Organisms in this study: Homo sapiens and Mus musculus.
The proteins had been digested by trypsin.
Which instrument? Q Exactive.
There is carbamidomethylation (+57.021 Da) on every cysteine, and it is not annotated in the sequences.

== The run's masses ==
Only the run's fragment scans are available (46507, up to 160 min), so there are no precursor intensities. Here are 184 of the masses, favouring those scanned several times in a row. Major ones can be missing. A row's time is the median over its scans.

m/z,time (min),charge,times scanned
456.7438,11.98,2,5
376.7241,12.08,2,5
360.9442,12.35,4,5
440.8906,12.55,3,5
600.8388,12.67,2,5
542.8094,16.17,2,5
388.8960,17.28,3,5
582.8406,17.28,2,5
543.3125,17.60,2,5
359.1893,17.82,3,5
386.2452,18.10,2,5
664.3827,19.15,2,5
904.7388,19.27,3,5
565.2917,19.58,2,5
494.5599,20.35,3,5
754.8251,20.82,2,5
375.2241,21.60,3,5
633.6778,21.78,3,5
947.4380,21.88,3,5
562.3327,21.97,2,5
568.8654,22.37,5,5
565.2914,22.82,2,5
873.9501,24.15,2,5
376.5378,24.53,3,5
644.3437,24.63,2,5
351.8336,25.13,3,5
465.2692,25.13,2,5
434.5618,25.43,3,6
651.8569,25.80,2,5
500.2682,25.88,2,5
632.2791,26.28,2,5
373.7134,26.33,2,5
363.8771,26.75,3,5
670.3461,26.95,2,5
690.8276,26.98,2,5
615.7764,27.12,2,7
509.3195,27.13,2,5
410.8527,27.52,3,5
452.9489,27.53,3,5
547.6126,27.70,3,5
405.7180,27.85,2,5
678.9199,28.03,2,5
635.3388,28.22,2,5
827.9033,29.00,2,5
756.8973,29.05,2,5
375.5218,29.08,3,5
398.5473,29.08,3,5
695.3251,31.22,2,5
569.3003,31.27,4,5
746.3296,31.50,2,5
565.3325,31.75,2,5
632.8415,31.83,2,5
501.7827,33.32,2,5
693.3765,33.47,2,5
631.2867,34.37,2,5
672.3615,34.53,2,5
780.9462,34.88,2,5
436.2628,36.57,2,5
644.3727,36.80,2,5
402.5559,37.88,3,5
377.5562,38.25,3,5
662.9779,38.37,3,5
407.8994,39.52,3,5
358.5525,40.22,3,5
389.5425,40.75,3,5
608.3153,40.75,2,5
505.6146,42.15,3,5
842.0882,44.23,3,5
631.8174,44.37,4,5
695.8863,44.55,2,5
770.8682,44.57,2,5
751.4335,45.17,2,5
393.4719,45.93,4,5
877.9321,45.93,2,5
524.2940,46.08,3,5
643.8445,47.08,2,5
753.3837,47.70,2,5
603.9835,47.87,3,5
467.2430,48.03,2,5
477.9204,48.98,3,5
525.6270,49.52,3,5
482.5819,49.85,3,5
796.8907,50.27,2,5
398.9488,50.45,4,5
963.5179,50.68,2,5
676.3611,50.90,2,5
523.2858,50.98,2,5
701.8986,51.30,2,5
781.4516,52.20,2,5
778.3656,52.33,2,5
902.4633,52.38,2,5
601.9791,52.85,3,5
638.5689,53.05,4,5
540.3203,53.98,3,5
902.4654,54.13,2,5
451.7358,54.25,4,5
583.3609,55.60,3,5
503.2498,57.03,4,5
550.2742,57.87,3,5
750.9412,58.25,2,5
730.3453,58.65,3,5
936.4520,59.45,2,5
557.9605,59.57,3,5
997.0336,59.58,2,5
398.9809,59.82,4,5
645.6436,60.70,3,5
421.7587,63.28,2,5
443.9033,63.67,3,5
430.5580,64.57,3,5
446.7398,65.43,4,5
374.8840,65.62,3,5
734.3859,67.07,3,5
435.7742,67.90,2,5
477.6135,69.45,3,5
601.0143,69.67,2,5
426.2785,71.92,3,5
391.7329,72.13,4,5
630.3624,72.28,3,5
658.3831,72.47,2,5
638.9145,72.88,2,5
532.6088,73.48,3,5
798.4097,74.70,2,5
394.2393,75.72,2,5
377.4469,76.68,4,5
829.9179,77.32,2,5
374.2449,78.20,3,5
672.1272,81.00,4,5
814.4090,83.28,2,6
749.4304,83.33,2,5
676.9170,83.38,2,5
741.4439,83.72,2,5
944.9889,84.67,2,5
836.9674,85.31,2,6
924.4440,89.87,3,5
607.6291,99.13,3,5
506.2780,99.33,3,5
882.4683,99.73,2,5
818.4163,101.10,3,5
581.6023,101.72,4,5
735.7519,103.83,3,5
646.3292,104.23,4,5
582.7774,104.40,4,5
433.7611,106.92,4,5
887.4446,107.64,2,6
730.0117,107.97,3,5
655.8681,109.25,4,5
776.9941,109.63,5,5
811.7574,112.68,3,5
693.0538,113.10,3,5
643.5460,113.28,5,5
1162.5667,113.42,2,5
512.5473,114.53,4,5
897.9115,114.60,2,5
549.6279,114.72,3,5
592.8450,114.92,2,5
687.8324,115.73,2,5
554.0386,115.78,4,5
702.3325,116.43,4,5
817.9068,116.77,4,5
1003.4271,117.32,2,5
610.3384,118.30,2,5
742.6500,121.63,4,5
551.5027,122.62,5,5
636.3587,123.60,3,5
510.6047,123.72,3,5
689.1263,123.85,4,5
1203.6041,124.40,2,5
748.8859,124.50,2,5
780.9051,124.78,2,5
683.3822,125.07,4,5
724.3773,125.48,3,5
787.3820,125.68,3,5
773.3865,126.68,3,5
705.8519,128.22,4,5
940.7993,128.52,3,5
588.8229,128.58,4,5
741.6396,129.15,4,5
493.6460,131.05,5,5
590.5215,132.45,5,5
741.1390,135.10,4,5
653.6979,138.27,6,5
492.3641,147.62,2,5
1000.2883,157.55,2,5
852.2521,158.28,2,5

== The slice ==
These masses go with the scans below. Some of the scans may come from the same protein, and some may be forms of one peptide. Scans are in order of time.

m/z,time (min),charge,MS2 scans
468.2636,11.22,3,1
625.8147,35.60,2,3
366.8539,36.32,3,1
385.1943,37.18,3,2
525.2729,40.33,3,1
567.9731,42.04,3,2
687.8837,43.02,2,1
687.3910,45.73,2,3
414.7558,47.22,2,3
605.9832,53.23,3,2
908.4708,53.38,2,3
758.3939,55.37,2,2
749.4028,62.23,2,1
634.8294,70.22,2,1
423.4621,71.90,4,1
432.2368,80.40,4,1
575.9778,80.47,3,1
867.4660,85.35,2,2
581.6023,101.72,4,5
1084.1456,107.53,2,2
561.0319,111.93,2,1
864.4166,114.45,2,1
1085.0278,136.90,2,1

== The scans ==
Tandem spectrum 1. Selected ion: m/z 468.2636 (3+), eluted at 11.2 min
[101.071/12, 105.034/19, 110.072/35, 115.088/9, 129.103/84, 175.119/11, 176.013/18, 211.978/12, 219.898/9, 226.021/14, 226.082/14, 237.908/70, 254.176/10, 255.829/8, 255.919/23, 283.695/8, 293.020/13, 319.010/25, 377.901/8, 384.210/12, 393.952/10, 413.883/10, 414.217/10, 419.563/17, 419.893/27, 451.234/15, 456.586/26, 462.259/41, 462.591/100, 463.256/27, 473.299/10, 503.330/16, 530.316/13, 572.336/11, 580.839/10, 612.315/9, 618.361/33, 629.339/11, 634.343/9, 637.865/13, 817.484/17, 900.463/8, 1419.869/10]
Candidates, best first:
1. QNTNKAKDSLRK | near certain
Source protein: Ribosome-recycling factor, mitochondrial (MRRF, Q96E11)
What each peak is:
101.071  a1
129.103  y1-18
226.082  b2-17
384.210  b7-18^2
462.259  p-18^3
462.591  p-17^3
473.299  y8^2
503.330  y4
530.316  y9^2
572.336  y10-17^2
580.839  y10^2
618.361  y5
629.339  y11-17^2
637.865  y11^2
817.484  y7
900.463  b8

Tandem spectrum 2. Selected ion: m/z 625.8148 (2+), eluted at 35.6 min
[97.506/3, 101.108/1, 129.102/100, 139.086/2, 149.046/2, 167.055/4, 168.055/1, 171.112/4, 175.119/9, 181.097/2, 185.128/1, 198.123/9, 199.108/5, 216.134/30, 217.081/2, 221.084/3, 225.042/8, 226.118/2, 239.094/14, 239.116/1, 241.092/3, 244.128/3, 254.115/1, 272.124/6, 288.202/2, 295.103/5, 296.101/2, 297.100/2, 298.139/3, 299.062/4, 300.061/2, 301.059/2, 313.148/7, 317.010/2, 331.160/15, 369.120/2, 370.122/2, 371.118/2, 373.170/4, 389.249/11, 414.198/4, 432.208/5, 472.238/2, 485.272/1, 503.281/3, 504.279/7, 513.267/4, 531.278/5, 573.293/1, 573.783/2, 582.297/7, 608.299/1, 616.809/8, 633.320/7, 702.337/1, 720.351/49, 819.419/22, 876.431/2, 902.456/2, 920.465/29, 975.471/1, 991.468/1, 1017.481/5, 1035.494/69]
Candidates, best first:
1. SKDTVSEDTIR | near certain
Source protein: Ribosome-recycling factor, mitochondrial (MRRF, Q96E11)
What each peak is:
101.108  immonium K
175.119  y1
198.123  b2-18
199.108  b2-17
216.134  b2
217.081  internal-DT
244.128  internal-KD
288.202  y2
313.148  b3-18
331.160  b3
389.249  y3
414.198  b4-18
432.208  b4
503.281  a5
504.279  y4
513.267  b5-18
531.278  b5
573.293  y10-18^2
573.783  y10-17^2
582.297  y10^2
616.809  p-18^2
633.320  y5
702.337  y6-18
720.351  y6
819.419  y7
902.456  y8-18
920.465  y8
1017.481  y9-18
1035.494  y9

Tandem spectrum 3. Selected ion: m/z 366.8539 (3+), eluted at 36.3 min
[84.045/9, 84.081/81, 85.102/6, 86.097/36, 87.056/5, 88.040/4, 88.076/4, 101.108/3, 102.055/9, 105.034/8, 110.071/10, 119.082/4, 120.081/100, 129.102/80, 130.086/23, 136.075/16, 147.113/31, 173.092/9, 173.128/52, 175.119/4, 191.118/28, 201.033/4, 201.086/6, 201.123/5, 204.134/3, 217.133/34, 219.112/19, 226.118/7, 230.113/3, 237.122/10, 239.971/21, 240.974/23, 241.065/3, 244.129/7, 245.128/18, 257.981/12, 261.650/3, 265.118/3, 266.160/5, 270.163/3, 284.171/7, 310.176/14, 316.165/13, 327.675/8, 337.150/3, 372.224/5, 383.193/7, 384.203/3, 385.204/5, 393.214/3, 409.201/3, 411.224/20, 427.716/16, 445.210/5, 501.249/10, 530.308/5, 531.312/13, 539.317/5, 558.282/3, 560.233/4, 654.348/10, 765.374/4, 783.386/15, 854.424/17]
Candidates, best first:
1. PFAEDKTYK | near certain
Source protein: Mitochondrial antiviral-signaling protein (MAVS, Q7Z434)
What each peak is:
84.045  immonium E-18
84.081  immonium K-17
88.040  immonium D
101.108  immonium K
102.055  immonium E
120.081  immonium F
129.102  y1-18
130.086  y1-17
136.075  immonium Y
147.113  y1
173.092  internal-AE-28
191.118  internal-FA-28
201.086  internal-AE
217.133  a2
219.112  internal-FA
237.122  internal-TY-28
244.129  internal-DK
245.128  b2
261.650  y4-17^2
265.118  internal-TY
270.163  y4^2
310.176  y2
316.165  b3
327.675  y5^2
383.193  y6-18^2
393.214  y3-18
411.224  y3
427.716  y7^2
445.210  b4
501.249  y8^2
539.317  y4
560.233  b5
654.348  y5
765.374  y6-18
783.386  y6
854.424  y7

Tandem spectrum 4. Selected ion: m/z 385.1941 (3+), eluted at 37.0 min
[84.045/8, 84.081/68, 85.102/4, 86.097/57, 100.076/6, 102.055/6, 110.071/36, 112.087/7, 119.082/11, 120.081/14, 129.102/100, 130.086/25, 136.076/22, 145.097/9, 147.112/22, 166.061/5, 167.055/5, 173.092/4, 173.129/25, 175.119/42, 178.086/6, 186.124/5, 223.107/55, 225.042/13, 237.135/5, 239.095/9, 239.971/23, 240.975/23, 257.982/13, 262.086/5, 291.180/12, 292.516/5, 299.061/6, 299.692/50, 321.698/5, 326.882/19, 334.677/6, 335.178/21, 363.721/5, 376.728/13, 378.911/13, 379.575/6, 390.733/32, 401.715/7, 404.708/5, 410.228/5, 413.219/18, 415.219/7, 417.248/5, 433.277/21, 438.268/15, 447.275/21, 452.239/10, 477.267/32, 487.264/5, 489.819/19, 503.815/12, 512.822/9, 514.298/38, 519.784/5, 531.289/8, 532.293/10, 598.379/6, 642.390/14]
Candidates, best first:
1. SYTCKPLER | near certain
Source protein: Sideroflexin-4 (SFXN4, Q6P4A7)
What each peak is:
84.045  immonium E-18
84.081  immonium K-17
86.097  immonium L/I
102.055  immonium E
112.087  immonium R-17
136.076  immonium Y
175.119  y1
223.107  a2
321.698  y5^2
401.715  y6^2
417.248  y3
452.239  y7^2
514.298  y4
642.390  y5

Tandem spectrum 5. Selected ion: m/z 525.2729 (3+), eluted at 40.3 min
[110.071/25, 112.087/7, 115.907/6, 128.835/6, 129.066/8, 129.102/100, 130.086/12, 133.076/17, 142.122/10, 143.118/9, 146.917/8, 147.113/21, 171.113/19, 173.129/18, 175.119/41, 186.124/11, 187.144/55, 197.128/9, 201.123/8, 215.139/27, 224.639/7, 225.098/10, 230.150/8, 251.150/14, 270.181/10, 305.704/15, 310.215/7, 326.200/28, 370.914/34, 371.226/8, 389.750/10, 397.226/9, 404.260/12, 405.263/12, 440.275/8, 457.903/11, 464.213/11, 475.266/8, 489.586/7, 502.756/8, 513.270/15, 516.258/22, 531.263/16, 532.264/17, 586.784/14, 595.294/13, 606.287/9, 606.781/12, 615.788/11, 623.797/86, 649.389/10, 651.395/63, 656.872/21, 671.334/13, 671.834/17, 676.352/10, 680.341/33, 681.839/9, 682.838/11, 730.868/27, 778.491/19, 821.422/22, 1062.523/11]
Candidates, best first:
1. ITIGQGNTEKGHYR | near certain
Source protein: Monofunctional C1-tetrahydrofolate synthase, mitochondrial (MTHFD1L, Q6UB35)
What each peak is:
110.071  immonium H
112.087  immonium R-17
175.119  y1
187.144  a2
197.128  b2-18
215.139  b2
310.215  b3-18
502.756  y8^2
513.270  b10-17^2
531.263  y9^2
532.264  y4
586.784  y10-17^2
595.294  y10^2
623.797  y11^2
671.334  y12-18^2
671.834  y12-17^2
680.341  y12^2
730.868  y13^2

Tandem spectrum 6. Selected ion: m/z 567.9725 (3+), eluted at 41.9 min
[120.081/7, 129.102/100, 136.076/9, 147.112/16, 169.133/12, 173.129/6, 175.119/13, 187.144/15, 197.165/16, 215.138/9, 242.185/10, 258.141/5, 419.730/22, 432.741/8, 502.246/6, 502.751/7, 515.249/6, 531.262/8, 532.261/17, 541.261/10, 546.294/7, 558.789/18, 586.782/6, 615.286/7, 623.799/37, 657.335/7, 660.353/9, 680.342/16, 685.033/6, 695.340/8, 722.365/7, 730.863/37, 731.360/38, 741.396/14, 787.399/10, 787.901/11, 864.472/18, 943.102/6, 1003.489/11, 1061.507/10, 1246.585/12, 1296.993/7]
Compared with scan 5, the neutral mass is about 128.10 Da heavier. The peaks in common include scan 5's y1, y4, y8^2, y9^2, y11^2, y12^2 and y13^2.
Candidates, best first:
1. KITIGQGNTEKGHYR | near certain
Source protein: Monofunctional C1-tetrahydrofolate synthase, mitochondrial (MTHFD1L, Q6UB35)
What each peak is:
136.076  immonium Y
175.119  y1
242.185  b2
502.751  y8^2
531.262  y9^2
532.261  y4
586.782  y10-17^2
615.286  y11-17^2
623.799  y11^2
660.353  y5
680.342  y12^2
730.863  y13^2
731.360  y13^2 iso1
787.399  y14^2
787.901  y14^2 iso1
1061.507  y9
1246.585  y11

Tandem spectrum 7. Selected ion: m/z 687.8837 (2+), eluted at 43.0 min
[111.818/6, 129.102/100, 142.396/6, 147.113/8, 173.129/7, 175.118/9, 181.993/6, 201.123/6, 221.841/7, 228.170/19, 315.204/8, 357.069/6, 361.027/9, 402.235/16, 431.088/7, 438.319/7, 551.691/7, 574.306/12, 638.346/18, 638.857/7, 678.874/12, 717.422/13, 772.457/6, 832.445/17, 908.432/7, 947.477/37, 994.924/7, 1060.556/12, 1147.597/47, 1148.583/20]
Candidates, best first:
1. VKSLN[Deamidated]DITAKER | near certain
Source protein: ATP synthase peripheral stalk subunit OSCP, mitochondrial (ATP5PO, P48047)
What each peak is:
173.129  internal-SL-28
175.118  y1
201.123  internal-SL
228.170  b2
315.204  b3
574.306  y10^2
638.346  y11^2
678.874  p-18^2
717.422  y6
832.445  y7
947.477  y8
1060.556  y9
1147.597  y10

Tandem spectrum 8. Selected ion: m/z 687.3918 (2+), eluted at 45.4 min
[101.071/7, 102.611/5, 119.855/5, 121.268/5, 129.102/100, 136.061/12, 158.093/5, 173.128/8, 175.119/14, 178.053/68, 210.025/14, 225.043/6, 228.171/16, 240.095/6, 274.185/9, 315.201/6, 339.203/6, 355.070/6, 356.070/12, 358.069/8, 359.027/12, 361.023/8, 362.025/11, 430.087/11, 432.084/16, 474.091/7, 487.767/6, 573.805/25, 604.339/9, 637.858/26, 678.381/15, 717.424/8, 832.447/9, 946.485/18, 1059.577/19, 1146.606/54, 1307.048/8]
Relative to scan 7, the neutral mass is about 0.98 Da lighter. Recurring here: that scan's b2, b3, y1, y6 and y7. Shifted by that mass, divided by the ion's charge: that scan's y8 to 946.485, y9 to 1059.577, y10 to 1146.606, y10^2 to 573.805, y11^2 to 637.858.
Candidates, best first:
1. VKSLNDITAKER | near certain
Source protein: ATP synthase peripheral stalk subunit OSCP, mitochondrial (ATP5PO, P48047)
What each peak is:
158.093  y1-17
175.119  y1
228.171  b2
315.201  b3
573.805  y10^2
604.339  y5
637.858  y11^2
678.381  p-18^2
717.424  y6
832.447  y7
946.485  y8
1059.577  y9
1146.606  y10

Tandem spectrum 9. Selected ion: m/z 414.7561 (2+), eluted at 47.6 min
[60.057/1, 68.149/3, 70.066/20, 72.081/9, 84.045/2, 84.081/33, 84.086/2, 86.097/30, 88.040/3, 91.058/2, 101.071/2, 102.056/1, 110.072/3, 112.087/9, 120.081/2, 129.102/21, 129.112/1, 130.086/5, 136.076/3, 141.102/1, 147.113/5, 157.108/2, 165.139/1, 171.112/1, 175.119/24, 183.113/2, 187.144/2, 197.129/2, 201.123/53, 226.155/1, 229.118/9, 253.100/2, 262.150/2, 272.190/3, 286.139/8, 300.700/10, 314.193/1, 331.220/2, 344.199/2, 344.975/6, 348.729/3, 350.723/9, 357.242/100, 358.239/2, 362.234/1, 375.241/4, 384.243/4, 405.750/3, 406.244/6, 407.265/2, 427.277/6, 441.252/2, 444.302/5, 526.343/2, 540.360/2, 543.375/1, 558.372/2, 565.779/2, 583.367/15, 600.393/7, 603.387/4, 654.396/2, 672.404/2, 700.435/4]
Candidates, best first:
1. DLGVIRR | near certain
Source protein: LYR motif-containing protein 4 (LYRM4, Q9HD34)
What each peak is:
72.081  immonium V
86.097  immonium L/I
88.040  a1
112.087  immonium R-17
129.112  immonium R
157.108  y1-18
171.112  internal-LG
175.119  y1
201.123  a2
229.118  b2
272.190  y4^2
286.139  b3
300.700  y5^2
314.193  y2-17
331.220  y2
348.729  y6-17^2
357.242  y6^2
405.750  p-18^2
406.244  p-17^2
427.277  y3-17
444.302  y3
526.343  y4-17
543.375  y4
583.367  y5-17
600.393  y5
654.396  b6

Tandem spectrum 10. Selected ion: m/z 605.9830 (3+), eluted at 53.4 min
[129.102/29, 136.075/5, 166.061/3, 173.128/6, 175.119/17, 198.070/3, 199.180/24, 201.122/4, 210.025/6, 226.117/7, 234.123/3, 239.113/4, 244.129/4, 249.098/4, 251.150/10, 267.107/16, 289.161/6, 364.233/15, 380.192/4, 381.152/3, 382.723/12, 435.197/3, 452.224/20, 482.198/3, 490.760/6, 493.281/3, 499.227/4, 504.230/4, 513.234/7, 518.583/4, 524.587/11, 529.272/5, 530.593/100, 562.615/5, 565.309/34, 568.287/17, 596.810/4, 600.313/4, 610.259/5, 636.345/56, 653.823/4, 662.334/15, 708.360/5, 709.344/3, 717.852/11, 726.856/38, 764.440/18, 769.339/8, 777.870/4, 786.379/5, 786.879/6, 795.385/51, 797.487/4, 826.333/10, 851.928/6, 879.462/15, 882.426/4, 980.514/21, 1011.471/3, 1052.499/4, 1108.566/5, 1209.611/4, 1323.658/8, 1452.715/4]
Candidates, best first:
1. ILHENTQTDKALYNR | near certain
Source protein: Monofunctional C1-tetrahydrofolate synthase, mitochondrial (MTHFD1L, Q6UB35)
What each peak is:
136.075  immonium Y
175.119  y1
199.180  a2
239.113  internal-HE-28
244.129  internal-DK
249.098  internal-HE-18
251.150  internal-LH
267.107  internal-HE
289.161  y2
364.233  b3
380.192  internal-LHE
381.152  internal-HEN
382.723  y6^2
435.197  y3-17
452.224  y3
482.198  internal-HENT
490.760  y8^2
493.281  b4
530.593  y13^3
565.309  y4
568.287  y14^3
636.345  y5
653.823  y11-17^2
662.334  y11^2
708.360  b6
717.852  y12-18^2
726.856  y12^2
764.440  y6
786.379  y13-18^2
786.879  y13-17^2
795.385  y13^2
851.928  y14^2
879.462  y7
980.514  y8
1052.499  b9
1108.566  y9
1209.611  y10
1323.658  y11
1452.715  y12

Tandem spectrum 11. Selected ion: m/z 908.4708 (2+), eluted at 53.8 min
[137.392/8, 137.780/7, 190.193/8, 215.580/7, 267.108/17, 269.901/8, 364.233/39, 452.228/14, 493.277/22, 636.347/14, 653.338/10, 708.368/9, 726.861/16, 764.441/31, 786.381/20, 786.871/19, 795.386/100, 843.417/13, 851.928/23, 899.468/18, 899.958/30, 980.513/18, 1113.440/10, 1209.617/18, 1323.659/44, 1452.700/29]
The same neutral mass as scan 10, at another charge and at about the same time. Shared peaks include that scan's y6, y8, y10, y11, y12, y12^2, y13^2 and y14^2.
Candidates, best first:
1. ILHENTQTDKALYNR | near certain
Source protein: Monofunctional C1-tetrahydrofolate synthase, mitochondrial (MTHFD1L, Q6UB35)
What each peak is:
267.108  internal-HE
364.233  b3
452.228  y3
493.277  b4
636.347  y5
653.338  y11-18^2
708.368  b6
726.861  y12^2
764.441  y6
786.381  y13-18^2
786.871  y13-17^2
795.386  y13^2
843.417  y14-17^2
851.928  y14^2
899.468  p-18^2
899.958  p-17^2
980.513  y8
1209.617  y10
1323.659  y11
1452.700  y12

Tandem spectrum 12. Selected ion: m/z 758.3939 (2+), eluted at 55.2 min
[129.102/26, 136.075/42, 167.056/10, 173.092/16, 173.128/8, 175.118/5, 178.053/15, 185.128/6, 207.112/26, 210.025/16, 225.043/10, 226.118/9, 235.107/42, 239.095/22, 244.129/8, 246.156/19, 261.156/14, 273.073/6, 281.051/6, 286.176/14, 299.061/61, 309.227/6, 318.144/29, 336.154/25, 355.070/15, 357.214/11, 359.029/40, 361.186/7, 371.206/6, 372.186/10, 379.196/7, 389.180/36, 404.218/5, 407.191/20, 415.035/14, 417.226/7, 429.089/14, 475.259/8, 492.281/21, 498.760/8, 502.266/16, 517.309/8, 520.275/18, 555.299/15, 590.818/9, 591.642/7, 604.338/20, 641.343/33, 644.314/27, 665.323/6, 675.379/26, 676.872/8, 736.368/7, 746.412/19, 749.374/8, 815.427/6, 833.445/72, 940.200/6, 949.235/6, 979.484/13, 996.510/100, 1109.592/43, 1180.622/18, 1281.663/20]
Candidates, best first:
1. YATALYSAASKQNK | near certain
Source protein: ATP synthase peripheral stalk subunit OSCP, mitochondrial (ATP5PO, P48047)
What each peak is:
129.102  y1-18
136.075  immonium Y
173.092  internal-AT
185.128  internal-AL
207.112  a2
235.107  b2
244.129  y2-17
261.156  y2
286.176  internal-TAL
318.144  b3-18
336.154  b3
357.214  internal-ATAL
371.206  y3-18
372.186  y3-17
379.196  a4
389.180  b4-18
407.191  b4
417.226  y8^2
492.281  a5
498.760  y9^2
502.266  b5-18
517.309  y4
520.275  b5
555.299  y10^2
590.818  y11^2
604.338  y5
641.343  y12^2
665.323  b6-18
675.379  y6
746.412  y7
815.427  y8-18
833.445  y8
979.484  y9-17
996.510  y9
1109.592  y10
1180.622  y11
1281.663  y12

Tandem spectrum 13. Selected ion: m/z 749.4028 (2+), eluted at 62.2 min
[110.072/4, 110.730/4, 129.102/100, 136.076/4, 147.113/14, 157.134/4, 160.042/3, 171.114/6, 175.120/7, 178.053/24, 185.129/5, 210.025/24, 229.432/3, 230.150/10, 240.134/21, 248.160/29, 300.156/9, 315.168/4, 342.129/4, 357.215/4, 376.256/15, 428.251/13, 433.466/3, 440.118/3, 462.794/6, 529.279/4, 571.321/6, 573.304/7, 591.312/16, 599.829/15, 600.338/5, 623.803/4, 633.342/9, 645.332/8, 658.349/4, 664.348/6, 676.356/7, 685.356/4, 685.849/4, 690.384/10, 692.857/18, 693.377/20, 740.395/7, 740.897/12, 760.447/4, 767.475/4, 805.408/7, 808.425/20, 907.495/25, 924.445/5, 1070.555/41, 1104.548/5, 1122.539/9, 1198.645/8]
Candidates, best first:
1. IGEKYVDMSVKTK | near certain
Source protein: ATP synthase peripheral stalk subunit OSCP, mitochondrial (ATP5PO, P48047)
What each peak is:
129.102  y1-18
136.076  immonium Y
147.113  y1
171.114  b2
230.150  y2-18
248.160  y2
300.156  b3
315.168  internal-GEK
376.256  y3
428.251  b4
573.304  b5-18
591.312  b5
599.829  y10^2
664.348  y11^2
676.356  b12^2
690.384  b6
692.857  y12^2
740.395  p-18^2
740.897  p-17^2
805.408  b7
808.425  y7
907.495  y8
1070.555  y9
1104.548  b10-18
1122.539  b10
1198.645  y10

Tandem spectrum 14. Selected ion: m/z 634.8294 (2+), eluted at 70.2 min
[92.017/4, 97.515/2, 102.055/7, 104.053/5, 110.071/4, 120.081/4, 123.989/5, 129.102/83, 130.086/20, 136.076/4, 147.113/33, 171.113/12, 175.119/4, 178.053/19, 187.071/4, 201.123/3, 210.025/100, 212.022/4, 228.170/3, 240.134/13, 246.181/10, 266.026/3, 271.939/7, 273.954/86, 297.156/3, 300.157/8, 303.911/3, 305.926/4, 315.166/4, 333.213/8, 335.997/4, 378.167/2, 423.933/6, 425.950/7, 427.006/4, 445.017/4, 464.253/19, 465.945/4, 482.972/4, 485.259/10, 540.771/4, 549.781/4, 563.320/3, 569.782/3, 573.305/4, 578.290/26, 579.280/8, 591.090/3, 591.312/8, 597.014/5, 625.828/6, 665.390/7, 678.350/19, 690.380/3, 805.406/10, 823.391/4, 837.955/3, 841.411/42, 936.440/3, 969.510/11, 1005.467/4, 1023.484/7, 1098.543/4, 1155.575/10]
Against scan 13, the neutral mass is about 229.15 Da lighter. The peaks in common include that scan's b2, b3, b5, b6, b7 and y1. Moved by the same mass, divided by the ion's charge: that scan's y7 to 579.280 (y5 here), y8 to 678.350 (y6 here), y9 to 841.411 (y7 here), y10 to 969.510 (y8 here), y10^2 to 485.259 (y8^2 here).
Candidates, best first:
1. IGEKYVDMSVK | near certain
Source protein: ATP synthase peripheral stalk subunit OSCP, mitochondrial (ATP5PO, P48047)
What each peak is:
102.055  immonium E
104.053  immonium M
129.102  y1-18
130.086  y1-17
136.076  immonium Y
147.113  y1
171.113  b2
187.071  internal-GE
228.170  y2-18
246.181  y2
297.156  internal-GEK-18
300.157  b3
315.166  internal-GEK
333.213  y3
378.167  internal-YVD
464.253  y4
485.259  y8^2
540.771  y9-18^2
549.781  y9^2
563.320  a5
569.782  y10-17^2
573.305  b5-18
578.290  y10^2
579.280  y5
591.312  b5
625.828  p-18^2
678.350  y6
690.380  b6
805.406  b7
823.391  y7-18
841.411  y7
936.440  b8
969.510  y8
1005.467  b9-18
1023.484  b9
1098.543  y9
1155.575  y10

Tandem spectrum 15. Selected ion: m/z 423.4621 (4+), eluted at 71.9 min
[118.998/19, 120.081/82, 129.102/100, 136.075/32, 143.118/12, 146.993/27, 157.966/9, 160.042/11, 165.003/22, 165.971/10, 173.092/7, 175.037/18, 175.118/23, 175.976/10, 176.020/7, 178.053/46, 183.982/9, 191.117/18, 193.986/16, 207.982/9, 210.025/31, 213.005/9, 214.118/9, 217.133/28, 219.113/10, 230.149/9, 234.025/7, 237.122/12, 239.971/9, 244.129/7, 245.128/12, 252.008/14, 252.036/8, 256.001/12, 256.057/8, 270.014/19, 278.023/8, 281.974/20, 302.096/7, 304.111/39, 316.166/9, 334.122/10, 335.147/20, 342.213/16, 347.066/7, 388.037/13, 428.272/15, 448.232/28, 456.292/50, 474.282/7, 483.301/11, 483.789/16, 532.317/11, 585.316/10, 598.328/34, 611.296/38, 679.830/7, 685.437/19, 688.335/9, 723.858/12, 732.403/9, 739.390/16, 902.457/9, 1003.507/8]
Relative to scan 3, this peptide measures about 592.28 Da heavier. Shared peaks include scan 3's b2 and b3. Moved by the same mass, divided by the ion's charge: scan 3's y1 to 739.390 (y5 here), y2 to 902.457 (y6 here), y3 to 1003.507 (y7 here), y7^2 to 723.858 (y11^2 here).
Candidates, best first:
1. PFAEDKTYKYICR | near certain
Source protein: Mitochondrial antiviral-signaling protein (MAVS, Q7Z434)
What each peak is:
120.081  immonium F
136.075  immonium Y
175.118  y1
217.133  a2
245.128  b2
316.166  b3
335.147  y2
448.232  y3
611.296  y4
679.830  y10-17^2
688.335  b6
723.858  y11^2
739.390  y5
902.457  y6
1003.507  y7

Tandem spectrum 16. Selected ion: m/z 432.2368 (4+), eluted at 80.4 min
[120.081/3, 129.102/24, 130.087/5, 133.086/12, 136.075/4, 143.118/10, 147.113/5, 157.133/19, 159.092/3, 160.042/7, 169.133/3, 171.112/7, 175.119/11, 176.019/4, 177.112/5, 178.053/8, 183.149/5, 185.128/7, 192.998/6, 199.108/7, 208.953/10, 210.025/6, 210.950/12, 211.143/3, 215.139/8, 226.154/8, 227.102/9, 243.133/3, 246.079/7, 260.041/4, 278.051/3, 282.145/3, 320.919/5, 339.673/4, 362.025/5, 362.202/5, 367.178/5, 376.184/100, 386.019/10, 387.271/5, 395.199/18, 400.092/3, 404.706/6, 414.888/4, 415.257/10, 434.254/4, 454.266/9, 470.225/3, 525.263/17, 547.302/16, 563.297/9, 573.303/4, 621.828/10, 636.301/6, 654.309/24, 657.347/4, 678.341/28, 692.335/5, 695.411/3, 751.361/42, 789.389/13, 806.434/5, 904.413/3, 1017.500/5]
Candidates, best first:
1. IEGLAPKLDPEEMKR | near certain
Source protein: Mitochondrial import receptor subunit TOM5 homolog (TOMM5, Q8N4H5)
What each peak is:
175.119  y1
215.139  a2
243.133  b2
282.145  b3-18
395.199  y6^2
414.888  y10^3
434.254  y3
563.297  y4
573.303  y9^2
621.828  y10^2
657.347  y11^2
692.335  y5
789.389  y6
904.413  y7
1017.500  y8

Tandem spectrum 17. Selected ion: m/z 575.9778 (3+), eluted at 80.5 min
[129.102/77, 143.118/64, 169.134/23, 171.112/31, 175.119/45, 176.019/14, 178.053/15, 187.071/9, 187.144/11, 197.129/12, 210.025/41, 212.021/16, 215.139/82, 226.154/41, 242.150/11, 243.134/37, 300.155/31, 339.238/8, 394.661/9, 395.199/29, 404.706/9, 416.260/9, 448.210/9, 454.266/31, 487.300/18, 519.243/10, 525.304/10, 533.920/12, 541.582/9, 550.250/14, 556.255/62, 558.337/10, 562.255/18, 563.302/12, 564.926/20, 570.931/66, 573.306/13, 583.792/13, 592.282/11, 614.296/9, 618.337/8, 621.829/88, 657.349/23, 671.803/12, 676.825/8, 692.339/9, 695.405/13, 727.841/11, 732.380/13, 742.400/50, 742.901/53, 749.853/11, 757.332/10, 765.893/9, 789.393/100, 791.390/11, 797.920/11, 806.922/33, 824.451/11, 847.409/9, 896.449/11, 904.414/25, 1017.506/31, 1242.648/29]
The same neutral mass as scan 16, in a different charge state and at about the same time. Shared peaks include scan 16's y5, y6, y6^2, y7, y8, y9^2, y10^2 and y11^2.
Candidates, best first:
1. IEGLAPKLDPEEMKR | near certain
Source protein: Mitochondrial import receptor subunit TOM5 homolog (TOMM5, Q8N4H5)
What each peak is:
143.118  internal-GL-28
171.112  internal-GL
175.119  y1
187.071  internal-EG
215.139  a2
226.154  internal-PK
242.150  internal-GLA
243.134  b2
300.155  b3
339.238  internal-PKL
395.199  y6^2
454.266  internal-PKLD
563.302  y4
573.306  y9^2
621.829  y10^2
657.349  y11^2
692.339  y5
742.400  y13^2
742.901  y13^2 iso1
789.393  y6
797.920  y14-18^2
806.922  y14^2
904.414  y7
1017.506  y8
1242.648  y10

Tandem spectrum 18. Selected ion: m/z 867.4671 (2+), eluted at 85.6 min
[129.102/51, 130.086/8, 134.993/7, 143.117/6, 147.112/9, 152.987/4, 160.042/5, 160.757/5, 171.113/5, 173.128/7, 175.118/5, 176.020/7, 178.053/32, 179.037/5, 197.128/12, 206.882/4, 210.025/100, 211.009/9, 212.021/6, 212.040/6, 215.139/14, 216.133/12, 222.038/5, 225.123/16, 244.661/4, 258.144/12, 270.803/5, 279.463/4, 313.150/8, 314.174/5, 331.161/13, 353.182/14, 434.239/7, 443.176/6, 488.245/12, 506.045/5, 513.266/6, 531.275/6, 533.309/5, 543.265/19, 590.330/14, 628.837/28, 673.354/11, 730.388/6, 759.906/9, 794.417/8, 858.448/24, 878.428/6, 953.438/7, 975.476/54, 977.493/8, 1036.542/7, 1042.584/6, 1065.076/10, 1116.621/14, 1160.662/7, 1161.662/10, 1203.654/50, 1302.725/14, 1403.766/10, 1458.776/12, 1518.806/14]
Against scan 2, the neutral mass is about 483.30 Da heavier. Recurring here: that scan's b2, b3 and b5. Shifted by that mass: that scan's y5 to 1116.621 (y9 here), y6 to 1203.654 (y10 here), y7 to 1302.725 (y11 here), y8 to 1403.766 (y12 here), y9 to 1518.806 (y13 here).
Candidates, best first:
1. SKDTVSEDTIRLIEK | near certain
Source protein: Ribosome-recycling factor, mitochondrial (MRRF, Q96E11)
What each peak is:
129.102  y1-18
130.086  y1-17
147.112  y1
216.133  b2
258.144  y2-18
313.150  b3-18
331.161  b3
513.266  b5-18
531.275  b5
673.354  b12^2
759.906  y13^2
794.417  b14^2
1116.621  y9
1203.654  y10
1302.725  y11
1403.766  y12
1458.776  b13
1518.806  y13

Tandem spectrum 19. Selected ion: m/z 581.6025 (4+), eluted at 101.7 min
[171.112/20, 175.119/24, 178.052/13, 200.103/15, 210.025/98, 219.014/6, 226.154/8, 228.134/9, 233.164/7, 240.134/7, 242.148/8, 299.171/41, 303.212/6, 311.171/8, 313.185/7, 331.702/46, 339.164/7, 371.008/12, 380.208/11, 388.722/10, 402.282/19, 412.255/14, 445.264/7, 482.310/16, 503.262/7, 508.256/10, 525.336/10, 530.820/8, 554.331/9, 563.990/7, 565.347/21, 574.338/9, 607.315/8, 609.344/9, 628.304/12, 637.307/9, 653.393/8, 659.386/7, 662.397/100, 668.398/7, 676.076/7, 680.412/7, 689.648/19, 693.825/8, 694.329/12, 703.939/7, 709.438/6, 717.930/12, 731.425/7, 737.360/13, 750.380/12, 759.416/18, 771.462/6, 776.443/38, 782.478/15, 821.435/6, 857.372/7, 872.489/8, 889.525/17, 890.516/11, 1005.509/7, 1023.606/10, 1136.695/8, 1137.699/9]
Candidates, best first:
1. VAQILKEPKVAASVLNPYVKR | near certain
Source protein: ATP synthase peripheral stalk subunit OSCP, mitochondrial (ATP5PO, P48047)
What each peak is:
171.112  b2
175.119  y1
200.103  internal-AQ
226.154  internal-PK
228.134  internal-LN
242.148  internal-QI
299.171  b3
303.212  y2
313.185  internal-AQI
331.702  y5^2
380.208  y6-17^2
388.722  y6^2
402.282  y3
412.255  b4
445.264  y7^2
525.336  b5
554.331  internal-PKVAAS
565.347  y4
609.344  y11^2
659.386  b13-18^2
662.397  y5
668.398  b13^2
717.930  b14^2
759.416  y6-17
771.462  y14^2
776.443  y6
782.478  b7
872.489  y7-17
889.525  y7

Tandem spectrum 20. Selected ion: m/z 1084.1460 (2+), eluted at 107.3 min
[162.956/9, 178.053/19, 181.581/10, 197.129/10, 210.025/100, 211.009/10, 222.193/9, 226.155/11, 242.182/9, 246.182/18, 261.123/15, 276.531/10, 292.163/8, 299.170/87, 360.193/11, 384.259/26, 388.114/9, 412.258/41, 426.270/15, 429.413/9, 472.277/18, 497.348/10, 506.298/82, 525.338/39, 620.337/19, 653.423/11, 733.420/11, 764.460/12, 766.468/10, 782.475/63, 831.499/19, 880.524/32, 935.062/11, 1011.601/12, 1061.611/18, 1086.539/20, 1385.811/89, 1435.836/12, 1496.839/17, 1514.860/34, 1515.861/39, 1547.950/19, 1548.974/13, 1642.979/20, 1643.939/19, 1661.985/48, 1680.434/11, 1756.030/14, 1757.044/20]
Compared with scan 19, this peptide measures about 156.10 Da lighter. Recurring here: scan 19's b3, b4, b5 and b7. Shifted by that mass: that scan's y3 to 246.182 (y2 here), y5 to 506.298 (y4 here), y6 to 620.337 (y5 here), y7 to 733.420 (y6 here).
Candidates, best first:
1. VAQILKEPKVAASVLNPYVK | near certain
Source protein: ATP synthase peripheral stalk subunit OSCP, mitochondrial (ATP5PO, P48047)
What each peak is:
226.155  internal-PK
246.182  y2
261.123  internal-PY
299.170  b3
360.193  internal-PYV
384.259  a4
412.258  b4
426.270  internal-AQIL
506.298  y4
525.338  b5
620.337  y5
653.423  b6
733.420  y6
764.460  b7-18
782.475  b7
831.499  b16^2
935.062  y17^2
1061.611  y10
1385.811  y13
1496.839  y14-18
1514.860  y14
1515.861  y14 iso1
1547.950  b15
1661.985  b16
1756.030  y16
1757.044  y16 iso1

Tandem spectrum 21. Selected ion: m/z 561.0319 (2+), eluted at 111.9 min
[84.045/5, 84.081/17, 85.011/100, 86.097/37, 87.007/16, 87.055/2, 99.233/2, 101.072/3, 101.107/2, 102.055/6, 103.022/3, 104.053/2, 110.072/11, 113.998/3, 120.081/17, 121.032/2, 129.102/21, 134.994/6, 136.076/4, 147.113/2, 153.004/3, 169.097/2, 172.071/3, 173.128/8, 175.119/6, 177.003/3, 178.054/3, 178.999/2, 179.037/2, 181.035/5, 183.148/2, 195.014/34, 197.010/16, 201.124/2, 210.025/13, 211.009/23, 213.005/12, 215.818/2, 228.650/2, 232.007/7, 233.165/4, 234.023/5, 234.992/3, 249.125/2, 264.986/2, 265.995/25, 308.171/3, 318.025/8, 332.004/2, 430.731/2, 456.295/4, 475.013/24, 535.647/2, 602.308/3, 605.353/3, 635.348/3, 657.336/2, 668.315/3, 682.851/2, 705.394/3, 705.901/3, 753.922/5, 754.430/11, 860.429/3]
Candidates, best first: none found

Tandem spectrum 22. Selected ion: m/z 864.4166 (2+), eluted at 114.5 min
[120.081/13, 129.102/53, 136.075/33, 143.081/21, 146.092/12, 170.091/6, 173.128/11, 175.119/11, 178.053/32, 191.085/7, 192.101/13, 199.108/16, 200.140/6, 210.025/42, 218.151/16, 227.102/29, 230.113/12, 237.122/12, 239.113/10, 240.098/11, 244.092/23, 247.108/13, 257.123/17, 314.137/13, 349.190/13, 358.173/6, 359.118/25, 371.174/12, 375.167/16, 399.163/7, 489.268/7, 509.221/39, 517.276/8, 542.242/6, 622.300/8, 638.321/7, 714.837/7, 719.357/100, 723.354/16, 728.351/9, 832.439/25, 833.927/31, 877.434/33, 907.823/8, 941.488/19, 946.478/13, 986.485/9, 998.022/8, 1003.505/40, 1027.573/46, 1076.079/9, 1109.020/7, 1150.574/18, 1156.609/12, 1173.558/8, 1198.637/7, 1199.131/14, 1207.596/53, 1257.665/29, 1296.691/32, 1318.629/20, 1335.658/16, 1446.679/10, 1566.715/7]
Candidates, best first:
1. YTQQGFGNLPICMAK | near certain
Source protein: Monofunctional C1-tetrahydrofolate synthase, mitochondrial (MTHFD1L, Q6UB35)
What each peak is:
120.081  immonium F
129.102  y1-18
136.075  immonium Y
200.140  y2-18
218.151  y2
237.122  a2
247.108  b2-18
349.190  y3
358.173  internal-TQQ
371.174  internal-PIC
375.167  b3-18
509.221  y4
622.300  y5
719.357  y6
832.439  y7
946.478  y8
986.485  y9-17
1003.505  y9
1150.574  y10
1207.596  y11
1318.629  y12-17
1335.658  y12
1446.679  y13-17

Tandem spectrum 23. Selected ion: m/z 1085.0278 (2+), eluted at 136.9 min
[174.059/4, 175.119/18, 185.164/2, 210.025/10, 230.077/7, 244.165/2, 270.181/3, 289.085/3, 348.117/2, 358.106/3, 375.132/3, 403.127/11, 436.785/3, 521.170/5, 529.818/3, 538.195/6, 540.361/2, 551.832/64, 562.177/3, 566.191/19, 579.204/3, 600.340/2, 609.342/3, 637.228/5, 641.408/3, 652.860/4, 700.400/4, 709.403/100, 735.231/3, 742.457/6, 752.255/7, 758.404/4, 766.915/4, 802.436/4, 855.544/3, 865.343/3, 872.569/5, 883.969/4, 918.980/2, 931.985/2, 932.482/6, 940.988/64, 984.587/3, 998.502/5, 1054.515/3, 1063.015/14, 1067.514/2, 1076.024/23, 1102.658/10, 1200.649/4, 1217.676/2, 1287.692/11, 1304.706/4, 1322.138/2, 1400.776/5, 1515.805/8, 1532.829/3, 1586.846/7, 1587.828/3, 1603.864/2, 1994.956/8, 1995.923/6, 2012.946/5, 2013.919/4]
Candidates, best first:
1. [Acetyl]-MDNYADLSDTELTTLLRR | near certain
Source protein: Emerin (EMD, P50402)
What each peak is:
174.059  b1
175.119  y1
230.077  internal-DN
289.085  b2
375.132  a3
403.127  b3
538.195  a4
540.361  y4-17
551.832  y9^2
566.191  b4
600.340  y10-18^2
609.342  y10^2
637.228  b5
641.408  y5-17
652.860  y11^2
700.400  y12-18^2
709.403  y12^2
735.231  b6-17
742.457  y6-17
752.255  b6
758.404  y13-17^2
766.915  y13^2
802.436  y14^2
855.544  y7-17
865.343  b7
872.569  y7
883.969  y15^2
931.985  y16-18^2
932.482  y16-17^2
940.988  y16^2
984.587  y8-17
998.502  y17^2
1076.024  p-18^2
1102.658  y9
1200.649  y10-17
1217.676  y10
1287.692  y11-17
1304.706  y11
1400.776  y12-17
1515.805  y13-17
1532.829  y13
1586.846  y14-17
1603.864  y14

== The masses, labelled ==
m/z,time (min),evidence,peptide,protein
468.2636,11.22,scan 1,QNTNKAKDSLRK,MRRF
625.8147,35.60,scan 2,SKDTVSEDTIR,MRRF
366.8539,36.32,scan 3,PFAEDKTYK,MAVS
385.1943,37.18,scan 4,SYTCKPLER,SFXN4
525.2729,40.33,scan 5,ITIGQGNTEKGHYR,MTHFD1L
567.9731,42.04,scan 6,KITIGQGNTEKGHYR,MTHFD1L
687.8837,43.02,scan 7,VKSLN[Deamidated]DITAKER,ATP5PO
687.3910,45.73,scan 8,VKSLNDITAKER,ATP5PO
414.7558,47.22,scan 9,DLGVIRR,LYRM4
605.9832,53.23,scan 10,ILHENTQTDKALYNR,MTHFD1L
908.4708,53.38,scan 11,ILHENTQTDKALYNR,MTHFD1L
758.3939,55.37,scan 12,YATALYSAASKQNK,ATP5PO
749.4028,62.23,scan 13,IGEKYVDMSVKTK,ATP5PO
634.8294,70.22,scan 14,IGEKYVDMSVK,ATP5PO
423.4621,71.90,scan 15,PFAEDKTYKYICR,MAVS
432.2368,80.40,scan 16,IEGLAPKLDPEEMKR,TOMM5
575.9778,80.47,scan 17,IEGLAPKLDPEEMKR,TOMM5
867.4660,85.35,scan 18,SKDTVSEDTIRLIEK,MRRF
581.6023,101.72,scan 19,VAQILKEPKVAASVLNPYVKR,ATP5PO
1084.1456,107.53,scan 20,VAQILKEPKVAASVLNPYVK,ATP5PO
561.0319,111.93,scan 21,unknown,-
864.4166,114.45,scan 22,YTQQGFGNLPICMAK,MTHFD1L
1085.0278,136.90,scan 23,[Acetyl]-MDNYADLSDTELTTLLRR,EMD

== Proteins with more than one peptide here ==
- Scans 1, 2 and 18: 3 peptides of Ribosome-recycling factor, mitochondrial (MRRF, Q96E11). These scans cover residues 199-210 and 222-236 of its 262 residues.
- Scans 3 and 15: 2 peptides of Mitochondrial antiviral-signaling protein (MAVS, Q7Z434). These scans cover residues 2-14 of its 540 residues.
- Scans 5, 6, 10, 11 and 22: 4 peptides of Monofunctional C1-tetrahydrofolate synthase, mitochondrial (MTHFD1L, Q6UB35). These scans cover residues 507-521, 586-600 and 895-909 of its 978 residues.
- Scans 7, 8, 12, 13, 14, 19 and 20: 6 peptides of ATP synthase peripheral stalk subunit OSCP, mitochondrial (ATP5PO, P48047). These scans cover residues 41-54, 65-85, 89-100 and 189-201 of its 213 residues.